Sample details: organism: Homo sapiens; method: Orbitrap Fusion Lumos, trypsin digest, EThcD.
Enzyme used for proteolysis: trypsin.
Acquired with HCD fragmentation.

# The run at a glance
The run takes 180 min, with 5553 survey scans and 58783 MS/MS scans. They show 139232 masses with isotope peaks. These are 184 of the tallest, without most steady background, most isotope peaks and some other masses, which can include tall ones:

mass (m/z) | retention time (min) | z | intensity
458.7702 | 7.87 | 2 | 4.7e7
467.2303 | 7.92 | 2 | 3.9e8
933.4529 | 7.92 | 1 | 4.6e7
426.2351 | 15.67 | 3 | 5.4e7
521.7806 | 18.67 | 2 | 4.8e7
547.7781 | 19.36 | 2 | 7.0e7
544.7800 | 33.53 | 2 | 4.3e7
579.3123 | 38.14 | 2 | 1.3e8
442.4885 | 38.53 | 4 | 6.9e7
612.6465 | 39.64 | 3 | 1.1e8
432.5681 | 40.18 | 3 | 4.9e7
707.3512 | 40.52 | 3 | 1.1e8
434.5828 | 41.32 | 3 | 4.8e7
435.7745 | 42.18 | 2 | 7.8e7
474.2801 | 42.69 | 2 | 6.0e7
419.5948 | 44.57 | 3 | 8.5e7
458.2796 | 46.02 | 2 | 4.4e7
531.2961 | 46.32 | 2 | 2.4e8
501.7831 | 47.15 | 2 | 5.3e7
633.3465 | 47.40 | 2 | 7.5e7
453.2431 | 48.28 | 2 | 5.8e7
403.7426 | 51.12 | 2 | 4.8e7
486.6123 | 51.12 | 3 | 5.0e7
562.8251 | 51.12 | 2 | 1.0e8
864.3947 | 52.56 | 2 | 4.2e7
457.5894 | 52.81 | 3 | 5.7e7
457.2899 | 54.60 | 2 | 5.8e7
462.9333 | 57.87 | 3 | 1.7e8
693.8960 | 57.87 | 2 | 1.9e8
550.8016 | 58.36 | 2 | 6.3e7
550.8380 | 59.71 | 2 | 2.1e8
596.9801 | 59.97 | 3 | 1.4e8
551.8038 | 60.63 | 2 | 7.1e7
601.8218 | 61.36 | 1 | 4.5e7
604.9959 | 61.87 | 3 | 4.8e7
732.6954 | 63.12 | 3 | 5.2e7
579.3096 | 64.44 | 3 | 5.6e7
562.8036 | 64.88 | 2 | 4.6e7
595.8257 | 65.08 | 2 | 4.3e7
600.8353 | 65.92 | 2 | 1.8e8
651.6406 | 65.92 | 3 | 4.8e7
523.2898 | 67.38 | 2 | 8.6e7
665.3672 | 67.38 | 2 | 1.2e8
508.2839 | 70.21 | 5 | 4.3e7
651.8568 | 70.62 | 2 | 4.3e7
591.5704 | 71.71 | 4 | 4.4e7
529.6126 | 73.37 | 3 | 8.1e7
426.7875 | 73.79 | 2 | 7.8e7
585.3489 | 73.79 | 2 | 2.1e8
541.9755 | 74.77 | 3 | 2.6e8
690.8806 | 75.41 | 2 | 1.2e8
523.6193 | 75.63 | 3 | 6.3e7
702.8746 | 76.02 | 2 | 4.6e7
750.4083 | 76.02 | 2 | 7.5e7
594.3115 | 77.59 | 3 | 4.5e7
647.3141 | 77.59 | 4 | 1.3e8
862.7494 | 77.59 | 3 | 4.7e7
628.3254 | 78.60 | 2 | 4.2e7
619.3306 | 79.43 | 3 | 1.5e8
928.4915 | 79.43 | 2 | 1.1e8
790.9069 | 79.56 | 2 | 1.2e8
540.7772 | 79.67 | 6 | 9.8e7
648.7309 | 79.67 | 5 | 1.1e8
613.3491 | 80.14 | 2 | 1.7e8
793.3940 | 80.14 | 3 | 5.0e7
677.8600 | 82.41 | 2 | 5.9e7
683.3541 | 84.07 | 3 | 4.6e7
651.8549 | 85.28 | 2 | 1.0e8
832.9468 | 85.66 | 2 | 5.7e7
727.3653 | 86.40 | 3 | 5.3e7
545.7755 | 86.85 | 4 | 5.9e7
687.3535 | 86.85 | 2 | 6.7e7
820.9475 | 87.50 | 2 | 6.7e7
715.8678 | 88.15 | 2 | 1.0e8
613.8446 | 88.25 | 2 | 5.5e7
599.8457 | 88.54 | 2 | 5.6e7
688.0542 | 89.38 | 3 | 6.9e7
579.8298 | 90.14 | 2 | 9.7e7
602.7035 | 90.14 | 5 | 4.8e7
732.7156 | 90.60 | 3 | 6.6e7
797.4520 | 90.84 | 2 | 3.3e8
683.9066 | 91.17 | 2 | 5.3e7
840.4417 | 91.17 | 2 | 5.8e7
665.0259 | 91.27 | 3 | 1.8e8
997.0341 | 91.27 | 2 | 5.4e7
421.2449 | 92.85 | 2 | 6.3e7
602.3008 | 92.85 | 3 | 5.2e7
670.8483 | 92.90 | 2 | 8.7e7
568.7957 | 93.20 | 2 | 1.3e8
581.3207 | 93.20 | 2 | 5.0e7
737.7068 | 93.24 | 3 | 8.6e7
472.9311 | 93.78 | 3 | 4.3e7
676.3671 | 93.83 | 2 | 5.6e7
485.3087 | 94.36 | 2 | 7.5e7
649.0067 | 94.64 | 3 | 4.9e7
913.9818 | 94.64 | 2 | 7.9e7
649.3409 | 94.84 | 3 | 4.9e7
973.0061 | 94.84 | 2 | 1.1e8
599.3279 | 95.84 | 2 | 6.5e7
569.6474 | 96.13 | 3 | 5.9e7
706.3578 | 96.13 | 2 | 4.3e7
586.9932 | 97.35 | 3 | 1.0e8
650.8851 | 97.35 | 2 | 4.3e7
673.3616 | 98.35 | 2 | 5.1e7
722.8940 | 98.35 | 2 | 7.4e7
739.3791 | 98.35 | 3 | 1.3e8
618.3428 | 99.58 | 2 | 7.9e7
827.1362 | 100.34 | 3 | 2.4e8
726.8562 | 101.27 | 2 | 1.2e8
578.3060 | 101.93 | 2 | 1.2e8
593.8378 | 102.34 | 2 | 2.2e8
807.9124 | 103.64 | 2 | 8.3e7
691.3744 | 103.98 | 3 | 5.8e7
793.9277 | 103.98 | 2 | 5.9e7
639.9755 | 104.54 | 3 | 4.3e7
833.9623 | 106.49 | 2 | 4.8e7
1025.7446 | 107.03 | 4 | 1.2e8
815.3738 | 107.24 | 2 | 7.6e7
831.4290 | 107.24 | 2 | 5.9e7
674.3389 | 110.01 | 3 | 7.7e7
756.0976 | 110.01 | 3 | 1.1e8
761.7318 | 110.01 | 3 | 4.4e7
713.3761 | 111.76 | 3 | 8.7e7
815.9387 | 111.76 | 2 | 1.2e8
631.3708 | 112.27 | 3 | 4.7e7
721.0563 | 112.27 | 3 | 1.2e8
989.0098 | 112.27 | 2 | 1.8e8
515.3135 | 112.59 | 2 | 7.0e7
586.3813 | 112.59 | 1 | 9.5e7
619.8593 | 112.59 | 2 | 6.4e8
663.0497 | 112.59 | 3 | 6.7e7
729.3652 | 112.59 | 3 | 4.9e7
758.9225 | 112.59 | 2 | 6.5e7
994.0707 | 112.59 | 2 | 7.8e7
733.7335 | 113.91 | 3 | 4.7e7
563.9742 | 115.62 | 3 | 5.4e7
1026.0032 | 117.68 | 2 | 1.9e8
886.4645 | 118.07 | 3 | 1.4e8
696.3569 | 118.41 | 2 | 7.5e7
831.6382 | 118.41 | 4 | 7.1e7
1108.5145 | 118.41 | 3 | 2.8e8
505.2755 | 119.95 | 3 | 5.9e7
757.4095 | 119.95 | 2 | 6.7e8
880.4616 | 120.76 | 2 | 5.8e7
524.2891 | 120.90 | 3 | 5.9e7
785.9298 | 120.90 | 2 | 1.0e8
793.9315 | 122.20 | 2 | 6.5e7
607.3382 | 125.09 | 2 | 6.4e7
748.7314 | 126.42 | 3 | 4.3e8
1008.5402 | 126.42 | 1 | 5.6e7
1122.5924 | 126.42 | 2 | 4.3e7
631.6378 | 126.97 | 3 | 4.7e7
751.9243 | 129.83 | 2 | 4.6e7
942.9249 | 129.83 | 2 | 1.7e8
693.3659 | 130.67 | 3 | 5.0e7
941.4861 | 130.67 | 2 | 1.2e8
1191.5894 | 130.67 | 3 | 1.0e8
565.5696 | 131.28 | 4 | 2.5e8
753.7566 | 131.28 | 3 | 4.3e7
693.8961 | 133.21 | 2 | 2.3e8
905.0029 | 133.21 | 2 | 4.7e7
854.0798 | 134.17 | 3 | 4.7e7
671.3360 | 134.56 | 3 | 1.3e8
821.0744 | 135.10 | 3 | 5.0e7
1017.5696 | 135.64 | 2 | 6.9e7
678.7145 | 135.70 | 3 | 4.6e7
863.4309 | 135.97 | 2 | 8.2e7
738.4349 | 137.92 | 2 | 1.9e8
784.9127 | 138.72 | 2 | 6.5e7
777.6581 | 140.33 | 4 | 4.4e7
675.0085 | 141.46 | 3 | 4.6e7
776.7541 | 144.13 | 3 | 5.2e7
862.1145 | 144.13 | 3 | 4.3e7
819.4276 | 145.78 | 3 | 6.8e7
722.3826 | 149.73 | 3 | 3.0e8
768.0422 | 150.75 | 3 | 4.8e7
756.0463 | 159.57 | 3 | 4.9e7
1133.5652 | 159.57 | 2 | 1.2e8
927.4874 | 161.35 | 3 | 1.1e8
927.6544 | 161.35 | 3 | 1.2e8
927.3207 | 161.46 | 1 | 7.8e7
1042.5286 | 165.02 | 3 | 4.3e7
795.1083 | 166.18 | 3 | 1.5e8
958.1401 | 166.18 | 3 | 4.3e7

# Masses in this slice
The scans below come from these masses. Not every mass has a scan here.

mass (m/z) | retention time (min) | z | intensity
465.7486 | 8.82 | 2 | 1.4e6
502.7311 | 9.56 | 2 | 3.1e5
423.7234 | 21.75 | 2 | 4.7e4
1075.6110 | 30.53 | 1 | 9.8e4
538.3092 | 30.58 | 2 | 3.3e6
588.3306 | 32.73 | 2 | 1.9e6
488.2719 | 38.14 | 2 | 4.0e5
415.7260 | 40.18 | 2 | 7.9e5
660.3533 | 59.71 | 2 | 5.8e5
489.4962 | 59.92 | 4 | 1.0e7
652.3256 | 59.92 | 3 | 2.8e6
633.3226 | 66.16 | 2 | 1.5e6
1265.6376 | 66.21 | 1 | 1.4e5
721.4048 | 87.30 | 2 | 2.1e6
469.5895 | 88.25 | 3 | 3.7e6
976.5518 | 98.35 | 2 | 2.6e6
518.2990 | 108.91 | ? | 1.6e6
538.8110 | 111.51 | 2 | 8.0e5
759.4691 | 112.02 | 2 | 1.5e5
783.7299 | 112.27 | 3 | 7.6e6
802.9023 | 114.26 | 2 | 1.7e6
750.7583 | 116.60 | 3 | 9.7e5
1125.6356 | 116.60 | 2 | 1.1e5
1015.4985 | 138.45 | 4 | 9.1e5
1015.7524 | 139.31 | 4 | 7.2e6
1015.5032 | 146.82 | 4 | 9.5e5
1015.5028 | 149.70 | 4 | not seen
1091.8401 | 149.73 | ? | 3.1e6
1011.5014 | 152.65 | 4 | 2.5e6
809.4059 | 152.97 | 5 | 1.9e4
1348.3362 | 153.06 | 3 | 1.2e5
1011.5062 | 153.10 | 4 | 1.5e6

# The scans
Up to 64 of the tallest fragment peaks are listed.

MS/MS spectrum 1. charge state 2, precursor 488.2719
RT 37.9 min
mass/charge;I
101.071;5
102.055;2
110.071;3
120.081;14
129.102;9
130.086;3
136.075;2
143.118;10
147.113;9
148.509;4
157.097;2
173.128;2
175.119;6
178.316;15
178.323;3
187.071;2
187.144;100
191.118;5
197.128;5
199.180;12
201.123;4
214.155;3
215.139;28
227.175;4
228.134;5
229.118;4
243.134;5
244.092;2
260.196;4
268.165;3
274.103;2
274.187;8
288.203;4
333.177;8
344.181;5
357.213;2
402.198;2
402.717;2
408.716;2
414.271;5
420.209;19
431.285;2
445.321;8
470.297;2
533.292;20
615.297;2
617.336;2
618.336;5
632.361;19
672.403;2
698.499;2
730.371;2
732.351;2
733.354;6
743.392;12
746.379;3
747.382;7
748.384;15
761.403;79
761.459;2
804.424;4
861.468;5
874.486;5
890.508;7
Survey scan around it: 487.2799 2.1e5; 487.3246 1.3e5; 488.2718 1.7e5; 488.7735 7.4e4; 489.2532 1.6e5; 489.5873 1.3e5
Fragment ions:
147.113: y1+
333.177: y3+
420.209: y4+
533.292: y5+
632.361: y6+
761.403: y7+
874.486: y8+
215.139: b2+
344.181: b3+
129.102: y1-H2O+
130.086: y1-NH3+
402.198: y4-H2O+
743.392: y7-H2O+
197.128: b2-H2O+
187.144: a2+
173.128: int. LS-CO
187.071: int. GE
201.123: int. LS
229.118: int. EV
243.134: int. LE
274.103: int. SGE
357.213: int. VLSG
102.055: E immonium
Leading candidate: TLEVLSGEK
Probability correct: 99%
Lower-ranked matches: n/a

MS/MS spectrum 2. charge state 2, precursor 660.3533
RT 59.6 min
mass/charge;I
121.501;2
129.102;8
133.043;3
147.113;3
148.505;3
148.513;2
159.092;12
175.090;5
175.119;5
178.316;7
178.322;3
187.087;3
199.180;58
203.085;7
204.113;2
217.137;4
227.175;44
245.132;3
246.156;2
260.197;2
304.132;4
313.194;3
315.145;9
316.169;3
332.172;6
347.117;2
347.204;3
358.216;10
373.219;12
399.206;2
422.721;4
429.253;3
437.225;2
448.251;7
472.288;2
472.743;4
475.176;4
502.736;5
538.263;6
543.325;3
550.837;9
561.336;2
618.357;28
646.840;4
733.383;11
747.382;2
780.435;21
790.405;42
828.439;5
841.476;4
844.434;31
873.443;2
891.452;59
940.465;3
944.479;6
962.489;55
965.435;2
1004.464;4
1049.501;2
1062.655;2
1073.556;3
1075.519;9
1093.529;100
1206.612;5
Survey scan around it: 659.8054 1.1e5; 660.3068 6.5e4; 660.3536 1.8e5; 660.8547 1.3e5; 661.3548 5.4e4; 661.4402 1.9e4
Fragment ions:
175.119: y1+
246.156: y2+
347.204: y3+
448.251: y4+
561.336: y5+
618.357: y6+
733.383: y7+
790.405: y8+
891.452: y9+
962.489: y10+
1093.529: y11+
1206.612: y12+
227.175: b2+
358.216: b3+
429.253: b4+
543.325: y5-H2O+
873.443: y9-H2O+
437.225: y9-H2O++
944.479: y10-H2O+
472.743: y10-H2O++
1075.519: y11-H2O+
538.263: y11-H2O++
199.180: a2+
175.090: int. MA-CO
203.085: int. MA
217.137: int. IM-CO
245.132: int. IM
304.132: int. MAT
316.169: int. IMA
Leading candidate: IIMATGDGLTTAR
Probability correct: 99%
Lower-ranked matches: n/a

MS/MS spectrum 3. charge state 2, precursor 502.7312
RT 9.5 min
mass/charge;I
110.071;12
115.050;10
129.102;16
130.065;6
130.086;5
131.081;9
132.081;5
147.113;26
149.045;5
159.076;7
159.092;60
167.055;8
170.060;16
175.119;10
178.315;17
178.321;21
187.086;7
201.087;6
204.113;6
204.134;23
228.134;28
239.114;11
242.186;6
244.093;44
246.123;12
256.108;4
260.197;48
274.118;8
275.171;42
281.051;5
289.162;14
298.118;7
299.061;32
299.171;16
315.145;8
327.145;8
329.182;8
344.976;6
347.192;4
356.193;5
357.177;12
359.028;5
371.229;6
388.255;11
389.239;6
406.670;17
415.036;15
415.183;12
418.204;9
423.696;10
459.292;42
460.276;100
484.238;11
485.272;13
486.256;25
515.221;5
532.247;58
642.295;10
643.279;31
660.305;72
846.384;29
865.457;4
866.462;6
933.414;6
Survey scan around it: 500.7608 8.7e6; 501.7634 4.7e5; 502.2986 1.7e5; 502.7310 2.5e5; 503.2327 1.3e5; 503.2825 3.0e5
Fragment ions:
175.119: y1+
289.162: y2+
418.204: y3+
532.247: y4+
660.305: y5+
846.384: y6+
423.696: y6++
933.414: y7+
159.076: b2+
515.221: y4-NH3+
642.295: y5-H2O+
643.279: y5-NH3+
415.183: y6-NH3++
327.145: b3-H2O+
131.081: a2+
159.092: W immonium
Leading candidate: ASWQNENR
Probability correct: 99%
Lower-ranked matches: n/a

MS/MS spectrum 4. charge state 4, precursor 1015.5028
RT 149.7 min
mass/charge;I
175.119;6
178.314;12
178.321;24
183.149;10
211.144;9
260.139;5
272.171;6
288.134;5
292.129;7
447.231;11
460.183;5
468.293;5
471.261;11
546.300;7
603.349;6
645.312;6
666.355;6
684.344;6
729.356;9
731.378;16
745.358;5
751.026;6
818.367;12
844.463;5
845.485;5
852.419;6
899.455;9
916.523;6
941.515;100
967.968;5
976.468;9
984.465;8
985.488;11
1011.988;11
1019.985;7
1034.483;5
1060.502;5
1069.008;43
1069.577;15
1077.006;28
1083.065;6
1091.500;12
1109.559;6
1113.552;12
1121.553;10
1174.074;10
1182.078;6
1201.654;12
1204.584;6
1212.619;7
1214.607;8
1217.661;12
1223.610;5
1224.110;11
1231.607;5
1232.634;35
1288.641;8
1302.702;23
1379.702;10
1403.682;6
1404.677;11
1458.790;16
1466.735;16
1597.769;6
Fragment ions:
175.119: y1+
447.231: y4+
546.300: y5+
731.378: y7+
844.463: y8+
941.515: y9+
471.261: y9++
1069.577: y10+
1232.634: y11+
1379.702: y12+
1466.735: y13+
1597.769: y14+
684.344: b7+
984.465: b18++
1019.985: b19++
1077.006: b20++
1182.078: b22++
1231.607: b23++
183.149: int. PL-CO
211.144: int. PL
292.129: int. YQ
Leading candidate: FAAHSAVVDM(+15.99)QHLNSLTEANPLVMSFYQPLGQVSGQR
Probability correct: 80%
Lower-ranked matches: FAAHSAVVDMQHLNSLTEANPLVM(+15.99)SFYQPLGQVSGQR [10%]
The doubt is over which residue is modified.

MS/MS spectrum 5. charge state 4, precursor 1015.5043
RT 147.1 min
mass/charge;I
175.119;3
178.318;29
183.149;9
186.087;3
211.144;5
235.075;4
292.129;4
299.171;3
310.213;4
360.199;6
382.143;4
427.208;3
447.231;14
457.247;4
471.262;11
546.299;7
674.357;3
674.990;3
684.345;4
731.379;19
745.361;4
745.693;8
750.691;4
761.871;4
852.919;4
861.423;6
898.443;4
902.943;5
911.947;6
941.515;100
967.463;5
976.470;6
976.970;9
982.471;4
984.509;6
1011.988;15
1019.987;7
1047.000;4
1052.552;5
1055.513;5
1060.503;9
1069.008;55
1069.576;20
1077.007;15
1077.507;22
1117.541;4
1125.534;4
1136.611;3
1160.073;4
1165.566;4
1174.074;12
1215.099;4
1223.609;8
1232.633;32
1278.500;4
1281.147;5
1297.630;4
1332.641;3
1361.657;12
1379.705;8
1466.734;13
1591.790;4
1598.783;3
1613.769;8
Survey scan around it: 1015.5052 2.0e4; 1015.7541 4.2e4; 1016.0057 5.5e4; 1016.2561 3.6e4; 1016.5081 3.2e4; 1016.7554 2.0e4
Fragment ions:
175.119: y1+
360.199: y3+
447.231: y4+
546.299: y5+
674.357: y6+
731.379: y7+
941.515: y9+
471.262: y9++
1069.576: y10+
1232.633: y11+
1379.705: y12+
1466.734: y13+
1613.769: y14+
427.208: b4+
684.345: b7+
898.443: b9+
861.423: b16++
911.947: b17++
976.470: b18++
1011.988: b19++
674.990: b19+++
1069.008: b20++
1117.541: b21++
745.361: b21+++
1174.074: b22++
1223.609: b23++
1052.552: y10-NH3+
902.943: b17-H2O++
967.463: b18-H2O++
1060.503: b20-NH3++
1165.566: b22-NH3++
1215.099: b23-NH3++
183.149: int. PL-CO
186.087: int. AN
211.144: int. PL
235.075: int. M(+15.99)S
292.129: int. YQ
299.171: int. LGQ
310.213: int. PLV
382.143: int. M(+15.99)SF
457.247: int. PLVM(+15.99)
745.693: b21+++ isotope
976.970: b18++ isotope
Leading candidate: FAAHSAVVDMQHLNSLTEANPLVM(+15.99)SFYQPLGQVSGQR
Probability correct: 99%
Lower-ranked matches: n/a

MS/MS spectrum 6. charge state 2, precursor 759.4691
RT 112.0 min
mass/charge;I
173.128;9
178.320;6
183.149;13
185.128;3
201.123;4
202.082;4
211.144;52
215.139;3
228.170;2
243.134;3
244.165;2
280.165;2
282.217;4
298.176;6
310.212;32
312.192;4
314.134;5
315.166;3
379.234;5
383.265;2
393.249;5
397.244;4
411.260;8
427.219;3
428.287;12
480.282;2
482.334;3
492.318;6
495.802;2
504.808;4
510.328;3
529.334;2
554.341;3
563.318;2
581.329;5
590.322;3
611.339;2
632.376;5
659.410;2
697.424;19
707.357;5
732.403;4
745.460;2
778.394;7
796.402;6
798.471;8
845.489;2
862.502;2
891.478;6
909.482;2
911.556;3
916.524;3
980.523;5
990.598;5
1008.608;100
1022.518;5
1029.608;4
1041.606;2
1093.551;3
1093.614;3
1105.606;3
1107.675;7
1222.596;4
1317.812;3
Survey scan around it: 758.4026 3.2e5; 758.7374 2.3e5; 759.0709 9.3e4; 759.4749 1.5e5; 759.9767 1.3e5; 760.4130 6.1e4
Fragment ions:
428.287: y4+
529.334: y5+
697.424: y7+
798.471: y8+
911.556: y9+
1008.608: y10+
504.808: y10++
1107.675: y11+
554.341: y11++
1317.812: y13+
659.410: y13++
201.123: b2+
298.176: b3+
411.260: b4+
510.328: b5+
990.598: y10-H2O+
495.802: y10-H2O++
280.165: b3-H2O+
393.249: b4-H2O+
492.318: b5-H2O+
173.128: a2+
383.265: a4+
482.334: a5+
183.149: int. IP-CO
185.128: int. IA
211.144: int. IP
215.139: int. LT
310.212: int. PLV
312.192: int. PLT
480.282: int. PLTPA
581.329: int. PLTPAT
Leading candidate: SIPLVPLTPATPIAK
Probability correct: 99%
Lower-ranked matches: n/a

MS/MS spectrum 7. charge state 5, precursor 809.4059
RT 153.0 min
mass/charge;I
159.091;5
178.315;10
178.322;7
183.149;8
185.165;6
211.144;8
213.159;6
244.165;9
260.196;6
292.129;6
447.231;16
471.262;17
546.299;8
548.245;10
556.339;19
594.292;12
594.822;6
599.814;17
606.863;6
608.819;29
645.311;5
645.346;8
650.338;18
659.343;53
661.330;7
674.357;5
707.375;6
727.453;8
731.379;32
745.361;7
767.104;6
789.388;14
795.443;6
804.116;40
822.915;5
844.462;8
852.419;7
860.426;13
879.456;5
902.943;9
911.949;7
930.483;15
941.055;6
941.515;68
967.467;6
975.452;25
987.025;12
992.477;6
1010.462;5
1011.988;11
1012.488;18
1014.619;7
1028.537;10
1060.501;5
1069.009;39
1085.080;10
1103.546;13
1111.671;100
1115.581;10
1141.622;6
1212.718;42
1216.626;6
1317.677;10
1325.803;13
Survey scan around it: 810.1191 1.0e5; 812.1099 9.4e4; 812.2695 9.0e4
Against scan 5, the neutral mass is about 15.99 Da lighter. Shared peaks include that scan's b20++, b21+++, y4+, y5+, y6+, y7+, y9+ and y9++.
Fragment ions:
447.231: y4+
546.299: y5+
674.357: y6+
731.379: y7+
844.462: y8+
941.515: y9+
471.262: y9++
911.949: b17++
1011.988: b19++
1069.009: b20++
745.361: b21+++
852.419: b16-H2O++
902.943: b17-H2O++
967.467: b18-H2O++
1060.501: b20-NH3++
1012.488: b19++ isotope
Leading candidate: FAAHSAVVDMQHLNSLTEANPLVMSFYQPLGQVSGQR
Probability correct: 90%
Lower-ranked matches: n/a
Apparently also in the isolation window: ERFDIQADKLTPTELLNALLK (3+, m/z 810.12): y2+ 260.196, b4+ 548.245, b5+ 661.330, b6+ 789.388, b7+ 860.426, b8+ 975.452, y9+ 1014.619, b9+ 1103.546, y10+ 1111.671, y11+ 1212.718, b10+ 1216.626, b11+ 1317.677, y12+ 1325.803

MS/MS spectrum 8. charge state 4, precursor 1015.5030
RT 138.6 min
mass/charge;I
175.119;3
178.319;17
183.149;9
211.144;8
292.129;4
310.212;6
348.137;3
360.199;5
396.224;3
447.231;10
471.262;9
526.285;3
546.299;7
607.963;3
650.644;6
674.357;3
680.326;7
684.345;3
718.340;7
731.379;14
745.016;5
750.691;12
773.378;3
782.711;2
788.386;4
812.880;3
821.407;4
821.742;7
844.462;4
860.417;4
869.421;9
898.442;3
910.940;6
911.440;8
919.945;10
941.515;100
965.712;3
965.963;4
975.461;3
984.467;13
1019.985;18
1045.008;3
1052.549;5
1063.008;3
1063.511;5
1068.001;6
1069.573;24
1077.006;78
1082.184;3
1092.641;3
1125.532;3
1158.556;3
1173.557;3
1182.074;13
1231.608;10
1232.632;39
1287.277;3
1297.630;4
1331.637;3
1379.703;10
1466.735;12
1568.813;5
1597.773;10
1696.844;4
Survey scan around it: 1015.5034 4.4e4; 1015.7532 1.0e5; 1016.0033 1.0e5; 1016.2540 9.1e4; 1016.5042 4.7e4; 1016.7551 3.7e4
Same precursor as scan 5, but 9 min earlier. A modification may sit on another residue here, which would move the fragments between the two sites. The peaks in common include scan 5's y6+, y7+, y9+, y9++, y10+, y11+, y12+ and y13+.
Fragment ions:
175.119: y1+
360.199: y3+
447.231: y4+
546.299: y5+
674.357: y6+
731.379: y7+
844.462: y8+
941.515: y9+
471.262: y9++
1069.573: y10+
1232.632: y11+
1379.703: y12+
1466.735: y13+
1597.773: y14+
1696.844: y15+
684.345: b7+
898.442: b9+
812.880: b15++
869.421: b16++
919.945: b17++
984.467: b18++
1019.985: b19++
680.326: b19+++
1077.006: b20++
718.340: b20+++
1125.532: b21++
750.691: b21+++
1182.074: b22++
788.386: b22+++
1231.608: b23++
821.407: b23+++
1052.549: y10-NH3+
526.285: y10-H2O++
860.417: b16-H2O++
910.940: b17-H2O++
911.440: b17-NH3++
975.461: b18-H2O++
1068.001: b20-H2O++
1331.637: b25-H2O++
183.149: int. PL-CO
211.144: int. PL
292.129: int. YQ
310.212: int. PLV
396.224: int. ANPL
821.742: b23+++ isotope
Leading candidate: FAAHSAVVDM(+15.99)QHLNSLTEANPLVMSFYQPLGQVSGQR
Probability correct: 99%
Lower-ranked matches: n/a

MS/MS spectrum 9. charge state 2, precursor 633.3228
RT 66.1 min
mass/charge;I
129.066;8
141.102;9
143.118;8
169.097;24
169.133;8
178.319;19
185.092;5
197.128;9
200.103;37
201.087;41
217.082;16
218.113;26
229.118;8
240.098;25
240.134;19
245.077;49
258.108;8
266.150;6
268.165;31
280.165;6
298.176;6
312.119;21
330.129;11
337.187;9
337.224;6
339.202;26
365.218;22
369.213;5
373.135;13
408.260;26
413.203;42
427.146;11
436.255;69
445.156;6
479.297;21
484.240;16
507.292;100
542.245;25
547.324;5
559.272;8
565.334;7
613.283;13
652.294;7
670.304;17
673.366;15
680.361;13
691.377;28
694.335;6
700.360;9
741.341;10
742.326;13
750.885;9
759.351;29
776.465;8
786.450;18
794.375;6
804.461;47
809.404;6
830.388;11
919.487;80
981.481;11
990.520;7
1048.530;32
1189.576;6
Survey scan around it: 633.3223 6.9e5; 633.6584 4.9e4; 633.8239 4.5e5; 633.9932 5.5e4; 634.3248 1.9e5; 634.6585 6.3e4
Fragment ions:
218.113: y2+
759.351: y7+
830.388: y8+
169.097: b2+
240.134: b3+
337.187: b4+
436.255: b5+
507.292: b6+
691.377: b8+
804.461: b9+
919.487: b10+
1048.530: b11+
200.103: y2-H2O+
201.087: y2-NH3+
330.129: y3-NH3+
445.156: y4-NH3+
741.341: y7-H2O+
742.326: y7-NH3+
673.366: b8-H2O+
786.450: b9-H2O+
141.102: a2+
408.260: a5+
479.297: a6+
776.465: a9+
169.133: int. PV-CO
185.092: int. PS
197.128: int. PV
217.082: int. DE-CO
229.118: int. ID
240.098: int. EQ-H2O
245.077: int. DE
258.108: int. EQ
266.150: int. PAP
268.165: int. APV
280.165: int. PSI-H2O
298.176: int. PSI
339.202: int. APVA
365.218: int. PAPV
369.213: int. APSI
373.135: int. DEQ
413.203: int. PSID
542.245: int. PSIDE
565.334: int. PVAPSI
670.304: int. PSIDEQ
Leading candidate: APAPVAPSIDEQA
Probability correct: 99%
Lower-ranked matches: n/a

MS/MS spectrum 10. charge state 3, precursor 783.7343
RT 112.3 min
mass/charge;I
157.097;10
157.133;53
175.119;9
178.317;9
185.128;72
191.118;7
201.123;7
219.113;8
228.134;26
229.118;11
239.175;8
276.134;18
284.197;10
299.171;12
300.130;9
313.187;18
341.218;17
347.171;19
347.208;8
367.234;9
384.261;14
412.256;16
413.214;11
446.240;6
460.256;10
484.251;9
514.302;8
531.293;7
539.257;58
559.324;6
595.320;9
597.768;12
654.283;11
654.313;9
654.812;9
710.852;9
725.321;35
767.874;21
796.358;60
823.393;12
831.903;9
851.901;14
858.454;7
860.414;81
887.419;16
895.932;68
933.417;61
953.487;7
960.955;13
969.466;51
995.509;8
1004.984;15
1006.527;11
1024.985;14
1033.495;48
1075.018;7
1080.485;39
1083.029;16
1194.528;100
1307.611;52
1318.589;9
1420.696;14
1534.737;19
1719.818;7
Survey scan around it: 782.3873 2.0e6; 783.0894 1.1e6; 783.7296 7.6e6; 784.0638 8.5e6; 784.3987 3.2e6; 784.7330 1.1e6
Fragment ions:
175.119: y1+
539.257: y5+
654.283: y6+
725.321: y7+
796.358: y8+
933.417: y9+
1080.485: y10+
1194.528: y11+
597.768: y11++
1307.611: y12+
654.313: y12++
1420.696: y13+
710.852: y13++
1534.737: y14+
767.874: y14++
831.903: y15++
1719.818: y16+
860.414: y16++
895.932: y17++
969.466: y18++
1004.984: y19++
1033.495: y20++
1083.029: y21++
185.128: b2+
284.197: b3+
341.218: b4+
412.256: b5+
559.324: b6+
823.393: y15-NH3++
851.901: y16-NH3++
887.419: y17-NH3++
960.955: y18-NH3++
1024.985: y20-NH3++
157.133: a2+
384.261: a5+
157.097: int. VG
191.118: int. AF-CO
219.113: int. AF
228.134: int. NL
276.134: int. GAF
300.130: int. GQN
347.171: int. GAFA
413.214: int. GQNL
654.812: y12++ isotope
Leading candidate: ALVGAFAGQNLINFHAADGSGYR
Probability correct: 90%
Lower-ranked matches: n/a

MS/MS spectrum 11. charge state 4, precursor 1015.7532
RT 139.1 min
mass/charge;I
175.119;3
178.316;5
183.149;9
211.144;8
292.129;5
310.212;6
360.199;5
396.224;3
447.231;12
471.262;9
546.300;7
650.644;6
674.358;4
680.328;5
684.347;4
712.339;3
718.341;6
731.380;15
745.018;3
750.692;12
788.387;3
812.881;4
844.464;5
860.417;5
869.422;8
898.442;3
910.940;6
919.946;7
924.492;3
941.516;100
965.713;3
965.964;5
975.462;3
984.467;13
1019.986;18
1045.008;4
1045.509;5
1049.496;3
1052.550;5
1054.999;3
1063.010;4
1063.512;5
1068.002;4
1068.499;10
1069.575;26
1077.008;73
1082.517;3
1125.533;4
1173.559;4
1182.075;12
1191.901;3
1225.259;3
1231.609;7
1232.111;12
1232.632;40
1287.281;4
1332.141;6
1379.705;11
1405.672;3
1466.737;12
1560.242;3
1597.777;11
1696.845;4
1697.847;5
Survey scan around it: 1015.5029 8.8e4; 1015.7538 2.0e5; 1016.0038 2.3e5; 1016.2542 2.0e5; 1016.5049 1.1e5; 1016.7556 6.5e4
Fragment ions:
175.119: y1+
360.199: y3+
447.231: y4+
546.300: y5+
674.358: y6+
731.380: y7+
844.464: y8+
941.516: y9+
471.262: y9++
1069.575: y10+
1232.632: y11+
1379.705: y12+
1466.737: y13+
1597.777: y14+
1696.845: y15+
684.347: b7+
898.442: b9+
712.339: b13++
812.881: b15++
869.422: b16++
919.946: b17++
984.467: b18++
1019.986: b19++
680.328: b19+++
1077.008: b20++
718.341: b20+++
1125.533: b21++
750.692: b21+++
1182.075: b22++
788.387: b22+++
1231.609: b23++
924.492: y9-NH3+
1052.550: y10-NH3+
1405.672: b13-H2O+
860.417: b16-H2O++
910.940: b17-H2O++
975.462: b18-H2O++
1068.002: b20-H2O++
1068.499: b20-NH3++
1173.559: b22-NH3++
1332.141: b25-NH3++
183.149: int. PL-CO
211.144: int. PL
292.129: int. YQ
310.212: int. PLV
396.224: int. ANPL
1232.111: b23++ isotope
1697.847: y15+ isotope
Leading candidate: FAAHSAVVDM(+15.99)QHLNSLTEANPLVMSFYQPLGQVSGQR with an M+1 precursor
Probability correct: 98%
Lower-ranked matches: n/a

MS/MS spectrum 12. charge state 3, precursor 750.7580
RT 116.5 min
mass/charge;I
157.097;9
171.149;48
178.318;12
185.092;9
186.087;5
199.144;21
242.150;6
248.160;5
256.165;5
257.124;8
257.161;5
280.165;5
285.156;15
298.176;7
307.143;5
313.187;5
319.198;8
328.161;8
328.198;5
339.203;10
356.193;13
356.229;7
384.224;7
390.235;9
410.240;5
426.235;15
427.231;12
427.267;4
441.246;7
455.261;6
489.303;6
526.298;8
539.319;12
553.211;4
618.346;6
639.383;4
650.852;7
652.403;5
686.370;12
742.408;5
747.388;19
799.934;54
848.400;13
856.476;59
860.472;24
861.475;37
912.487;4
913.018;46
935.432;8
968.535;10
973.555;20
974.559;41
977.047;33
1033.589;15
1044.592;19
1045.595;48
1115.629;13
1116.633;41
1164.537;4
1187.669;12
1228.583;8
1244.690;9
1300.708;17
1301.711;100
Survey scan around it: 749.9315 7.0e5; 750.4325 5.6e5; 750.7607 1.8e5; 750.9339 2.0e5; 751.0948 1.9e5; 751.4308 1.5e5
Fragment ions:
1300.708: y12+
650.852: y12++
686.370: y13++
799.934: y15++
856.476: y16++
913.018: y17++
977.047: y18++
1033.589: y19++
185.092: b2+
298.176: b3+
426.235: b4+
539.319: b5+
652.403: b6+
968.535: y18-NH3++
280.165: b3-H2O+
157.097: a2+
339.203: int. PLQ
Leading candidate: SPLQLIVQASLQESGGRPITR
Probability correct: 90%
Lower-ranked matches: n/a
Apparently also in the isolation window: VVGGAAALLEEVAATK (2+, m/z 749.93): b2+ 199.144, y2+ 248.160, b3+ 256.165, b4+ 313.187, y3+ 319.198, b5+ 384.224, y4+ 390.235, b6+ 455.261, y5+ 489.303, b7+ 526.298, y6+ 618.346, b8+ 639.383, y7+ 747.388, y8+ 860.472, y9+ 973.555, y10+ 1044.592, y11+ 1115.629

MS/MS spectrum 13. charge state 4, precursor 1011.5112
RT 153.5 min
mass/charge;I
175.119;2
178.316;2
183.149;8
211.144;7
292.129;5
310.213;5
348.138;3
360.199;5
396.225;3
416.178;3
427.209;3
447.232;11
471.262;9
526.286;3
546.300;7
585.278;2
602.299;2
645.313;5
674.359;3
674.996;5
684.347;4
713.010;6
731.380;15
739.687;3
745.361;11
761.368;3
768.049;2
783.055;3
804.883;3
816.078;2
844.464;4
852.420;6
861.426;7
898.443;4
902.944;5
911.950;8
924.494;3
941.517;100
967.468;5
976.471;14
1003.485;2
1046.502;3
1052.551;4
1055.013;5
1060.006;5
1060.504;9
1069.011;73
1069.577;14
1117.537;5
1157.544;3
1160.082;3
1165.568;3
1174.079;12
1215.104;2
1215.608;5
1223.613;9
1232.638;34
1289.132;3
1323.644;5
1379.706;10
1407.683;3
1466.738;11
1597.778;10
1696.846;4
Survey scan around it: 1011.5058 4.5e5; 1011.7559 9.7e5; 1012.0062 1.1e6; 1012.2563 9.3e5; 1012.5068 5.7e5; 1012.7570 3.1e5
Same neutral mass as scan 7, at another charge. Recurring here: scan 7's b21+++, y4+, y5+, y6+, y7+, y8+, y9+ and y9++.
Fragment ions:
175.119: y1+
360.199: y3+
447.232: y4+
546.300: y5+
674.359: y6+
731.380: y7+
844.464: y8+
941.517: y9+
471.262: y9++
1069.577: y10+
1232.638: y11+
1379.706: y12+
1466.738: y13+
1597.778: y14+
1696.846: y15+
427.209: b4+
585.278: b6+
684.347: b7+
898.443: b9+
1157.544: b11+
1407.683: b13+
761.368: b14++
804.883: b15++
861.426: b16++
911.950: b17++
976.471: b18++
674.996: b19+++
1069.011: b20++
713.010: b20+++
1117.537: b21++
745.361: b21+++
1174.079: b22++
783.055: b22+++
1223.613: b23++
816.078: b23+++
1289.132: b24++
924.494: y9-NH3+
1052.551: y10-NH3+
526.286: y10-H2O++
1215.608: y11-NH3+
852.420: b16-H2O++
902.944: b17-H2O++
967.468: b18-H2O++
1003.485: b19-NH3++
1060.006: b20-H2O++
1060.504: b20-NH3++
1165.568: b22-NH3++
1215.104: b23-NH3++
1323.644: b25-H2O++
183.149: int. PL-CO
211.144: int. PL
292.129: int. YQ
310.213: int. PLV
396.225: int. ANPL
416.178: int. TEAN
Leading candidate: FAAHSAVVDMQHLNSLTEANPLVMSFYQPLGQVSGQR
Probability correct: 90%
Lower-ranked matches: n/a

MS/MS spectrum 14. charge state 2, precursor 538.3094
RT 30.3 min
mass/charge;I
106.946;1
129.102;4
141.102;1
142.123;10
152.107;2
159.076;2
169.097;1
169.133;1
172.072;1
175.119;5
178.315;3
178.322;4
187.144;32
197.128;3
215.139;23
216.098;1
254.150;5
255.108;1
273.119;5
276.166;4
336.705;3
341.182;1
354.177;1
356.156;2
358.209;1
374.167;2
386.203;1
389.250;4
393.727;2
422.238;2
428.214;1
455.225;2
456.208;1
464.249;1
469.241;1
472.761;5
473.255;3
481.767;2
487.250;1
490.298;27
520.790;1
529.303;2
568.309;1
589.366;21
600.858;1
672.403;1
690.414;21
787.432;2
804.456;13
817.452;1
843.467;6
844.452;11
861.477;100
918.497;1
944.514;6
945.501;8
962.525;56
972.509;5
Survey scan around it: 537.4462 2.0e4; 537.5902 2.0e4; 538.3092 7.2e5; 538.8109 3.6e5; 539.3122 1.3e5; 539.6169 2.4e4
Fragment ions:
175.119: y1+
276.166: y2+
389.250: y3+
490.298: y4+
589.366: y5+
690.414: y6+
804.456: y7+
861.477: y8+
962.525: y9+
481.767: y9++
215.139: b2+
386.203: b4+
487.250: b5+
672.403: y6-H2O+
336.705: y6-H2O++
787.432: y7-NH3+
393.727: y7-H2O++
843.467: y8-H2O+
844.452: y8-NH3+
422.238: y8-H2O++
944.514: y9-H2O+
945.501: y9-NH3+
472.761: y9-H2O++
473.255: y9-NH3++
197.128: b2-H2O+
254.150: b3-H2O+
469.241: b5-H2O+
568.309: b6-H2O+
187.144: a2+
358.209: a4+
529.303: parent-H2O++
159.076: int. TG
172.072: int. GN
216.098: int. NT
255.108: int. TGN-H2O
273.119: int. TGN
374.167: int. TGNT
Leading candidate: ITGNTVTLTR
Probability correct: 85%
Lower-ranked matches: ITGNTVTITR [15%]
I/L variants: identical fragment masses.

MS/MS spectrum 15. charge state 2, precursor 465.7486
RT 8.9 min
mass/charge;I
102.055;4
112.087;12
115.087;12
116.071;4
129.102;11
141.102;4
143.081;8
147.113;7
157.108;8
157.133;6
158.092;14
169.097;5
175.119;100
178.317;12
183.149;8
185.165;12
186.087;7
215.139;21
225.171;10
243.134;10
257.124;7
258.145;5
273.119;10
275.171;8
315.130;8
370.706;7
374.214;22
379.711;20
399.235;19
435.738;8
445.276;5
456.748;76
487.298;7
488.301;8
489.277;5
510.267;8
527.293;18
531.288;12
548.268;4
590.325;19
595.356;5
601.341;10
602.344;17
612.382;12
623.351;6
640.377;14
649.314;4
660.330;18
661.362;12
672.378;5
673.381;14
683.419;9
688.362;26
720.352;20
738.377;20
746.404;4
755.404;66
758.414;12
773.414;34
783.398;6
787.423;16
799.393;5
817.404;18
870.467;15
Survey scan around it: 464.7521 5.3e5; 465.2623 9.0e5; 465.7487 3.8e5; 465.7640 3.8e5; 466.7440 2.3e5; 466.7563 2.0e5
Fragment ions:
147.113: y1+
275.171: y2+
445.276: y4+
688.362: y6+
817.404: y7+
243.134: b2+
129.102: y1-H2O+
258.145: y2-NH3+
799.393: y7-H2O+
215.139: a2+
102.055: E immonium
Leading candidate: LEDQAVQK
Probability correct: 80%
Lower-ranked matches: n/a
Apparently also in the isolation window: RIEQLDR (2+, m/z 465.26): y1+ 175.119, b3+ 399.235, b4+ 527.293, y4+ 531.288, b5+ 640.377, y5+ 660.330, b6+ 755.404, y6+ 773.414

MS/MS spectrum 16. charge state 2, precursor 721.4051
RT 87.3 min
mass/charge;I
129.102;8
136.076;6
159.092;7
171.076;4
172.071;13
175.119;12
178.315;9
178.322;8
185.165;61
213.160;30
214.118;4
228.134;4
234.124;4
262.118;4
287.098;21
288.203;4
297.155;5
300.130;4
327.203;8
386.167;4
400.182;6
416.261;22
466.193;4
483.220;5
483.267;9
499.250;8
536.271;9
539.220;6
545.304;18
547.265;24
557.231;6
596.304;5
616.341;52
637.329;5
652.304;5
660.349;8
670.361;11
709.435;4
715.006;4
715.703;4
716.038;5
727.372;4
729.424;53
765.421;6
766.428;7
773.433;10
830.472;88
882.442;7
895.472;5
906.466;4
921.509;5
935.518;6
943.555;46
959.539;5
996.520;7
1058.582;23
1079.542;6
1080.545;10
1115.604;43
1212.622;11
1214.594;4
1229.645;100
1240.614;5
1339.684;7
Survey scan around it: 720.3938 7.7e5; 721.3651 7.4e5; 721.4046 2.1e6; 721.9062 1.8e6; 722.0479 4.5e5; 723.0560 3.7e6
Fragment ions:
175.119: y1+
288.203: y2+
416.261: y4+
545.304: y5+
616.341: y6+
729.424: y7+
830.472: y8+
943.555: y9+
1058.582: y10+
1115.604: y11+
1229.645: y12+
213.160: b2+
327.203: b3+
499.250: b5+
1212.622: y12-NH3+
185.165: a2+
172.071: int. NG
214.118: int. VN
287.098: int. NGD
386.167: int. VNGD
400.182: int. NGDL
Leading candidate: LVNGDLTLAEGAIR
Probability correct: 99%
Lower-ranked matches: n/a

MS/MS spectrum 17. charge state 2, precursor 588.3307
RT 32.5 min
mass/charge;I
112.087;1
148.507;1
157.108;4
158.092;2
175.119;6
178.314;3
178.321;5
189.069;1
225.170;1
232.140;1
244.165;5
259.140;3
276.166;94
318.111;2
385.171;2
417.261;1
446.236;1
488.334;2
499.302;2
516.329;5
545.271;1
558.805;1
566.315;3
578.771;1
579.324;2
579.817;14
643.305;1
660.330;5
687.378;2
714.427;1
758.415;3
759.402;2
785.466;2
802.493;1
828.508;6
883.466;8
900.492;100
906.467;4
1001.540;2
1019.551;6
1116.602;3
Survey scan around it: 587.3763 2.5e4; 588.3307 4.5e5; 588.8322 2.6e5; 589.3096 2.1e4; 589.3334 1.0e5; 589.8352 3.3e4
Fragment ions:
175.119: y1+
276.166: y2+
660.330: y6+
759.402: y7+
906.467: y8+
1019.551: y9+
417.261: b3+
516.329: b4+
714.427: b6+
785.466: b7+
900.492: b8+
1001.540: b9+
157.108: y1-H2O+
158.092: y1-NH3+
259.140: y2-NH3+
545.271: y5-H2O+
643.305: y6-NH3+
499.302: b4-NH3+
883.466: b8-NH3+
488.334: a4+
579.324: parent-H2O++
579.817: parent-NH3++
385.171: int. PTAD
112.087: R-NH3 immonium
Leading candidate: RIFVPTADTR
Probability correct: 99%
Lower-ranked matches: n/a

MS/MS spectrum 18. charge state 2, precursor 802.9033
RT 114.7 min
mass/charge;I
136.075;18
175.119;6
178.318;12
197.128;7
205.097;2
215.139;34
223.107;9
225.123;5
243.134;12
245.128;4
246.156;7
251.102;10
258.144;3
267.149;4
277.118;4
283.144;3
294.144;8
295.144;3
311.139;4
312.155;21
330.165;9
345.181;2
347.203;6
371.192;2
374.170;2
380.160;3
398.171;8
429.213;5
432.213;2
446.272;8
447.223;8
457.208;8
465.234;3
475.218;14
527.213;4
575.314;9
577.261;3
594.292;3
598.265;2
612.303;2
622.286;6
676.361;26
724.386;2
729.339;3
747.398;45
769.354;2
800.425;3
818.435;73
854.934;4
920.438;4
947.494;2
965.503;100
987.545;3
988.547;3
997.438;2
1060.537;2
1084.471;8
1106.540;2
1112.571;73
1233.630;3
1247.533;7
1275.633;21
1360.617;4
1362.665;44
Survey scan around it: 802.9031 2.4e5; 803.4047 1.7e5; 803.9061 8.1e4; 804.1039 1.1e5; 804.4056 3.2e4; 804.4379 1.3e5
Fragment ions:
175.119: y1+
246.156: y2+
347.203: y3+
446.272: y4+
575.314: y5+
676.361: y6+
747.398: y7+
818.435: y8+
965.503: y9+
1112.571: y10+
1275.633: y11+
1362.665: y12+
243.134: b2+
330.165: b3+
800.425: y8-H2O+
947.494: y9-H2O+
225.123: b2-H2O+
312.155: b3-H2O+
475.218: b4-H2O+
622.286: b5-H2O+
769.354: b6-H2O+
215.139: a2+
223.107: int. SY-CO
251.102: int. SY
267.149: int. FF-CO
283.144: int. YF-CO
295.144: int. FF
311.139: int. YF
380.160: int. SYF-H2O
398.171: int. SYF
136.075: Y immonium
Leading candidate: EISYFFAATEVTAR
Probability correct: 99%
Lower-ranked matches: n/a
Apparently also in the isolation window: FPLYSC(+57.02)FLSEDAR (2+, m/z 802.87): b2+ 245.128, y8+ 997.438, y9+ 1084.471, y10+ 1247.533, y11+ 1360.617

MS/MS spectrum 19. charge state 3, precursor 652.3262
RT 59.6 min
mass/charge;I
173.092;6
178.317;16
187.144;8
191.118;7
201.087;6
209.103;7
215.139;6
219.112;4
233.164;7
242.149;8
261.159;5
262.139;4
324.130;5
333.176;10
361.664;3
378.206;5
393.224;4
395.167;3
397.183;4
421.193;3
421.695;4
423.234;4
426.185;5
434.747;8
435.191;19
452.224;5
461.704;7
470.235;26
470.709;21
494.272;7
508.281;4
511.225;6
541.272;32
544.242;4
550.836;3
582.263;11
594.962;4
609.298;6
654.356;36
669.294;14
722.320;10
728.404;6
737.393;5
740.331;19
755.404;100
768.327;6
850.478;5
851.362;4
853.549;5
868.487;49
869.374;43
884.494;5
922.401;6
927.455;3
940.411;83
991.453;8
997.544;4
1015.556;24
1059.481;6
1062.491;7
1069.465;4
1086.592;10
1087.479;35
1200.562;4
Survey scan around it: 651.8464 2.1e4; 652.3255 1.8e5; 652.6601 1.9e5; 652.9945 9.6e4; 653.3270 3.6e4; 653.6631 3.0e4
Fragment ions:
262.139: y2+
333.176: y3+
470.235: y4+
541.272: y5+
654.356: y6+
755.404: y7+
378.206: y7++
868.487: y8+
434.747: y8++
1015.556: y9+
508.281: y9++
1086.592: y10+
594.962: y17+++
927.455: y18++
173.092: b2+
397.183: b4+
511.225: b5+
582.263: b6+
669.294: b7+
740.331: b8+
869.374: b9+
435.191: b9++
940.411: b10+
470.709: b10++
1087.479: b11+
544.242: b11++
1200.562: b12+
452.224: y4-H2O+
737.393: y7-H2O+
850.478: y8-H2O+
997.544: y9-H2O+
722.320: b8-H2O+
361.664: b8-H2O++
851.362: b9-H2O+
426.185: b9-H2O++
922.401: b10-H2O+
461.704: b10-H2O++
1069.465: b11-H2O+
1059.481: a11+
187.144: int. LT-CO
191.118: int. AF-CO
201.087: int. AE
209.103: int. AH
215.139: int. LT
219.112: int. AF
233.164: int. FL-CO
261.159: int. FL
324.130: int. HAD
393.224: int. LAHA
395.167: int. AHAD
423.234: int. TLAH
Leading candidate: TASHNASAEAFLTLAHADK
Probability correct: 99%
Lower-ranked matches: n/a

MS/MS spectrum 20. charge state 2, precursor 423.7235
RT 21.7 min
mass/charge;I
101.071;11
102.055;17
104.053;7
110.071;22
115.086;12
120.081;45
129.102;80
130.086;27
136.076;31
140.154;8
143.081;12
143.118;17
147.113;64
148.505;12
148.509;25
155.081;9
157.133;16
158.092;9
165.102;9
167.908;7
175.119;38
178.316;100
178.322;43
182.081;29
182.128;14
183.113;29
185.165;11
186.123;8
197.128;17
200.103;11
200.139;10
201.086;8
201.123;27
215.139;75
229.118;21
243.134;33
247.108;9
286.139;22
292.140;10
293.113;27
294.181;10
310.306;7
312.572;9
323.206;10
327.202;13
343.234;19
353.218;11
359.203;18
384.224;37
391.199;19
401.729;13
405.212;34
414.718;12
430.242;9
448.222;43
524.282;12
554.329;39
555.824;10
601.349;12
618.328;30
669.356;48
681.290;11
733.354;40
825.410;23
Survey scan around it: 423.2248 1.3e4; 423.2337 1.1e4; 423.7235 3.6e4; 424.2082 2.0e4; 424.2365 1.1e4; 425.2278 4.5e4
Fragment ions:
147.113: y1+
391.199: y3+
448.222: y4+
618.328: y6+
733.354: y7+
229.118: b2+
286.139: b3+
129.102: y1-H2O+
130.086: y1-NH3+
327.202: y3-CH4SO+
384.224: y4-CH4SO+
554.329: y6-CH4SO+
669.356: y7-CH4SO+
201.123: a2+
414.718: parent-H2O++
104.053: M immonium
Leading candidate: IDGIGPM(+15.99)K
Probability correct: 99%
Lower-ranked matches: n/a

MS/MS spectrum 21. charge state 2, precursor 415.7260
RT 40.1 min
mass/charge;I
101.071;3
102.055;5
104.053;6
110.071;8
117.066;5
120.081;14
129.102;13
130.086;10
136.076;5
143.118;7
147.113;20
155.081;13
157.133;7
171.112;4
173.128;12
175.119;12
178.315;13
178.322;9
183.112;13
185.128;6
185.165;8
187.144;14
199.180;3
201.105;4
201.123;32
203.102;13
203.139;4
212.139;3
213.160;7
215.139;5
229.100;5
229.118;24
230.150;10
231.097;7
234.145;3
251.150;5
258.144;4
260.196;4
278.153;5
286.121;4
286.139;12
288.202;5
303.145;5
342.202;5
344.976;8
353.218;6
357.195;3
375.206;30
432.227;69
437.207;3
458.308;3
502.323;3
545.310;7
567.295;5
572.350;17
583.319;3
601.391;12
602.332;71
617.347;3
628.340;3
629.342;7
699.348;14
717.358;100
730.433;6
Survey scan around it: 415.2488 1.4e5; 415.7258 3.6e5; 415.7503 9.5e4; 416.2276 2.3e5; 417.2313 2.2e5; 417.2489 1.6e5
Compared with scan 20, the neutral mass is about 16.00 Da lighter. Recurring here: that scan's b2+, b3+ and y1+. Moved by the same mass: that scan's y3+ to 375.206, y4+ to 432.227, y6+ to 602.332, y7+ to 717.358.
Fragment ions:
147.113: y1+
278.153: y2+
375.206: y3+
432.227: y4+
545.310: y5+
602.332: y6+
717.358: y7+
229.118: b2+
286.139: b3+
129.102: y1-H2O+
130.086: y1-NH3+
357.195: y3-H2O+
699.348: y7-H2O+
201.123: a2+
258.144: a3+
143.118: int. GI-CO
155.081: int. GP
171.112: int. GI
201.105: int. PM-CO
229.100: int. PM
286.121: int. GPM
104.053: M immonium
Leading candidate: IDGIGPMK
Probability correct: 99%
Lower-ranked matches: n/a

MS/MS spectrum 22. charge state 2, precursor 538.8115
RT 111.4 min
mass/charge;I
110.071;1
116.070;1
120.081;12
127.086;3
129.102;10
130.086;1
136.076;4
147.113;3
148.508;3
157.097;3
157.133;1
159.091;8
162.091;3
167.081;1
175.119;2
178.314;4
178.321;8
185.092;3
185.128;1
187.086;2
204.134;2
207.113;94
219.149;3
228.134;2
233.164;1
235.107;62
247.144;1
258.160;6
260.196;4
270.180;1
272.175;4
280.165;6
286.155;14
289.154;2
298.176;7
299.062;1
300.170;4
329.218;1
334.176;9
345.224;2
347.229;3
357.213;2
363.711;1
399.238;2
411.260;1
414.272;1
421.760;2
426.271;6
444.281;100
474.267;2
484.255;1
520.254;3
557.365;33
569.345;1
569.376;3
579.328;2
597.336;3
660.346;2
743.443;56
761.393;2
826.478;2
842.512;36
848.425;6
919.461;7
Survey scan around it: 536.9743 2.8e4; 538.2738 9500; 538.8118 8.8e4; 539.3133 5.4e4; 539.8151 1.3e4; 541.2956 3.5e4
Fragment ions:
147.113: y1+
260.196: y2+
347.229: y3+
444.281: y4+
557.365: y5+
743.443: y6+
842.512: y7+
421.760: y7++
235.107: b2+
334.176: b3+
520.254: b4+
129.102: y1-H2O+
130.086: y1-NH3+
329.218: y3-H2O+
426.271: y4-H2O+
270.180: y5-H2O++
363.711: y6-NH3++
207.113: a2+
157.097: int. PS-CO
167.081: int. PS-H2O
185.092: int. PS
219.149: int. FV-CO
247.144: int. FV
258.160: int. VW-CO
272.175: int. WI-CO
280.165: int. IPS-H2O
286.155: int. VW
298.176: int. IPS
300.170: int. WI
399.238: int. VWI
411.260: int. IPSI
484.255: int. WIPS
120.081: F immonium
159.091: W immonium
Leading candidate: SFVWIPSIK
Probability correct: 98%
Lower-ranked matches: n/a

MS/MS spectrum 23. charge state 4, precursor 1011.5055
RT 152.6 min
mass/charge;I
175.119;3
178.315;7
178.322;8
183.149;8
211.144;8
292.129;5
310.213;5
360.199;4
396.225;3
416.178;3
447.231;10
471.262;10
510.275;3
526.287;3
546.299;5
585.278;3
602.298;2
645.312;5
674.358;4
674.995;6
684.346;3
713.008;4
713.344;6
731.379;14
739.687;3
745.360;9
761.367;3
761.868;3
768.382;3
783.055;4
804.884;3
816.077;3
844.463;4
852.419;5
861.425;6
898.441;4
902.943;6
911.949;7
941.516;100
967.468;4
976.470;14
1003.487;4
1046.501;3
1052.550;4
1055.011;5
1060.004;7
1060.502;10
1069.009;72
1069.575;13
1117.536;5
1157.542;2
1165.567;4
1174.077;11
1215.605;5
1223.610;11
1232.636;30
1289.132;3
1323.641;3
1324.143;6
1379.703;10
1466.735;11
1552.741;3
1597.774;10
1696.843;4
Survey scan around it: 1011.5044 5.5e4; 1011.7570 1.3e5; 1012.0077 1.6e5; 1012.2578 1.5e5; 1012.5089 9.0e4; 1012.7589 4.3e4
Same neutral mass as scan 7, at another charge and at about the same time. Shared peaks include scan 7's b21+++, y4+, y5+, y6+, y7+, y8+, y9+ and y9++.
Fragment ions:
175.119: y1+
360.199: y3+
447.231: y4+
546.299: y5+
674.358: y6+
731.379: y7+
844.463: y8+
941.516: y9+
471.262: y9++
1069.575: y10+
1232.636: y11+
1379.703: y12+
1466.735: y13+
1597.774: y14+
1696.843: y15+
585.278: b6+
684.346: b7+
898.441: b9+
1157.542: b11+
761.367: b14++
804.884: b15++
861.425: b16++
911.949: b17++
976.470: b18++
674.995: b19+++
1069.009: b20++
713.008: b20+++
1117.536: b21++
745.360: b21+++
1174.077: b22++
783.055: b22+++
1223.610: b23++
816.077: b23+++
1289.132: b24++
1052.550: y10-NH3+
526.287: y10-H2O++
1215.605: y11-NH3+
852.419: b16-H2O++
902.943: b17-H2O++
967.468: b18-H2O++
1060.004: b20-H2O++
1060.502: b20-NH3++
1165.567: b22-NH3++
1323.641: b25-H2O++
1324.143: b25-NH3++
183.149: int. PL-CO
211.144: int. PL
292.129: int. YQ
310.213: int. PLV
396.225: int. ANPL
416.178: int. TEAN
713.344: b20+++ isotope
761.868: b14++ isotope
Leading candidate: FAAHSAVVDMQHLNSLTEANPLVMSFYQPLGQVSGQR
Probability correct: 99%
Lower-ranked matches: n/a

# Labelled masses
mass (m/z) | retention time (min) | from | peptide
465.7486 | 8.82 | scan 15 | LEDQAVQK (uncertain)
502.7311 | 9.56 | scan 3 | ASWQNENR
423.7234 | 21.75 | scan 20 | IDGIGPM(+15.99)K
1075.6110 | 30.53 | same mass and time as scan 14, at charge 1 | ITGNTVTLTR
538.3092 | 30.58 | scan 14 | ITGNTVTLTR
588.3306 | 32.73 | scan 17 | RIFVPTADTR
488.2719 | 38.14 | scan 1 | TLEVLSGEK
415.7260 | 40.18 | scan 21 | IDGIGPMK
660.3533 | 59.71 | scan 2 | IIMATGDGLTTAR
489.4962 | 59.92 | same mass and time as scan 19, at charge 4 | TASHNASAEAFLTLAHADK
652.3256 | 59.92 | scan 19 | TASHNASAEAFLTLAHADK
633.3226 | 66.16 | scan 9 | APAPVAPSIDEQA
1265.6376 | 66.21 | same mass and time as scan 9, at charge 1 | APAPVAPSIDEQA
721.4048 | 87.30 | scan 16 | LVNGDLTLAEGAIR
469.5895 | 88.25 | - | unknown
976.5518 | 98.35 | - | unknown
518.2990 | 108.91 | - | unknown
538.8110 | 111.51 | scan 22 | SFVWIPSIK
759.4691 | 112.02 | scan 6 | SIPLVPLTPATPIAK
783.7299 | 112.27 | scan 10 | ALVGAFAGQNLINFHAADGSGYR
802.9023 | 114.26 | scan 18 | EISYFFAATEVTAR
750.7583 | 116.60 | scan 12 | SPLQLIVQASLQESGGRPITR
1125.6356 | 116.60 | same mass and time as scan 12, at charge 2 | SPLQLIVQASLQESGGRPITR
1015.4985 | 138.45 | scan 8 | FAAHSAVVDM(+15.99)QHLNSLTEANPLVMSFYQPLGQVSGQR
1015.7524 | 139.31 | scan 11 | FAAHSAVVDM(+15.99)QHLNSLTEANPLVMSFYQPLGQVSGQR with an M+1 precursor
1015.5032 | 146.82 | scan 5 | FAAHSAVVDMQHLNSLTEANPLVM(+15.99)SFYQPLGQVSGQR
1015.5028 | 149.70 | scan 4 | FAAHSAVVDM(+15.99)QHLNSLTEANPLVMSFYQPLGQVSGQR (site uncertain)
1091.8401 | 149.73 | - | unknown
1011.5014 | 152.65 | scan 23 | FAAHSAVVDMQHLNSLTEANPLVMSFYQPLGQVSGQR
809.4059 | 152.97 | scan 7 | FAAHSAVVDMQHLNSLTEANPLVMSFYQPLGQVSGQR
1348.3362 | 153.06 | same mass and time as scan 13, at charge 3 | FAAHSAVVDMQHLNSLTEANPLVMSFYQPLGQVSGQR
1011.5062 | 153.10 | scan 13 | FAAHSAVVDMQHLNSLTEANPLVMSFYQPLGQVSGQR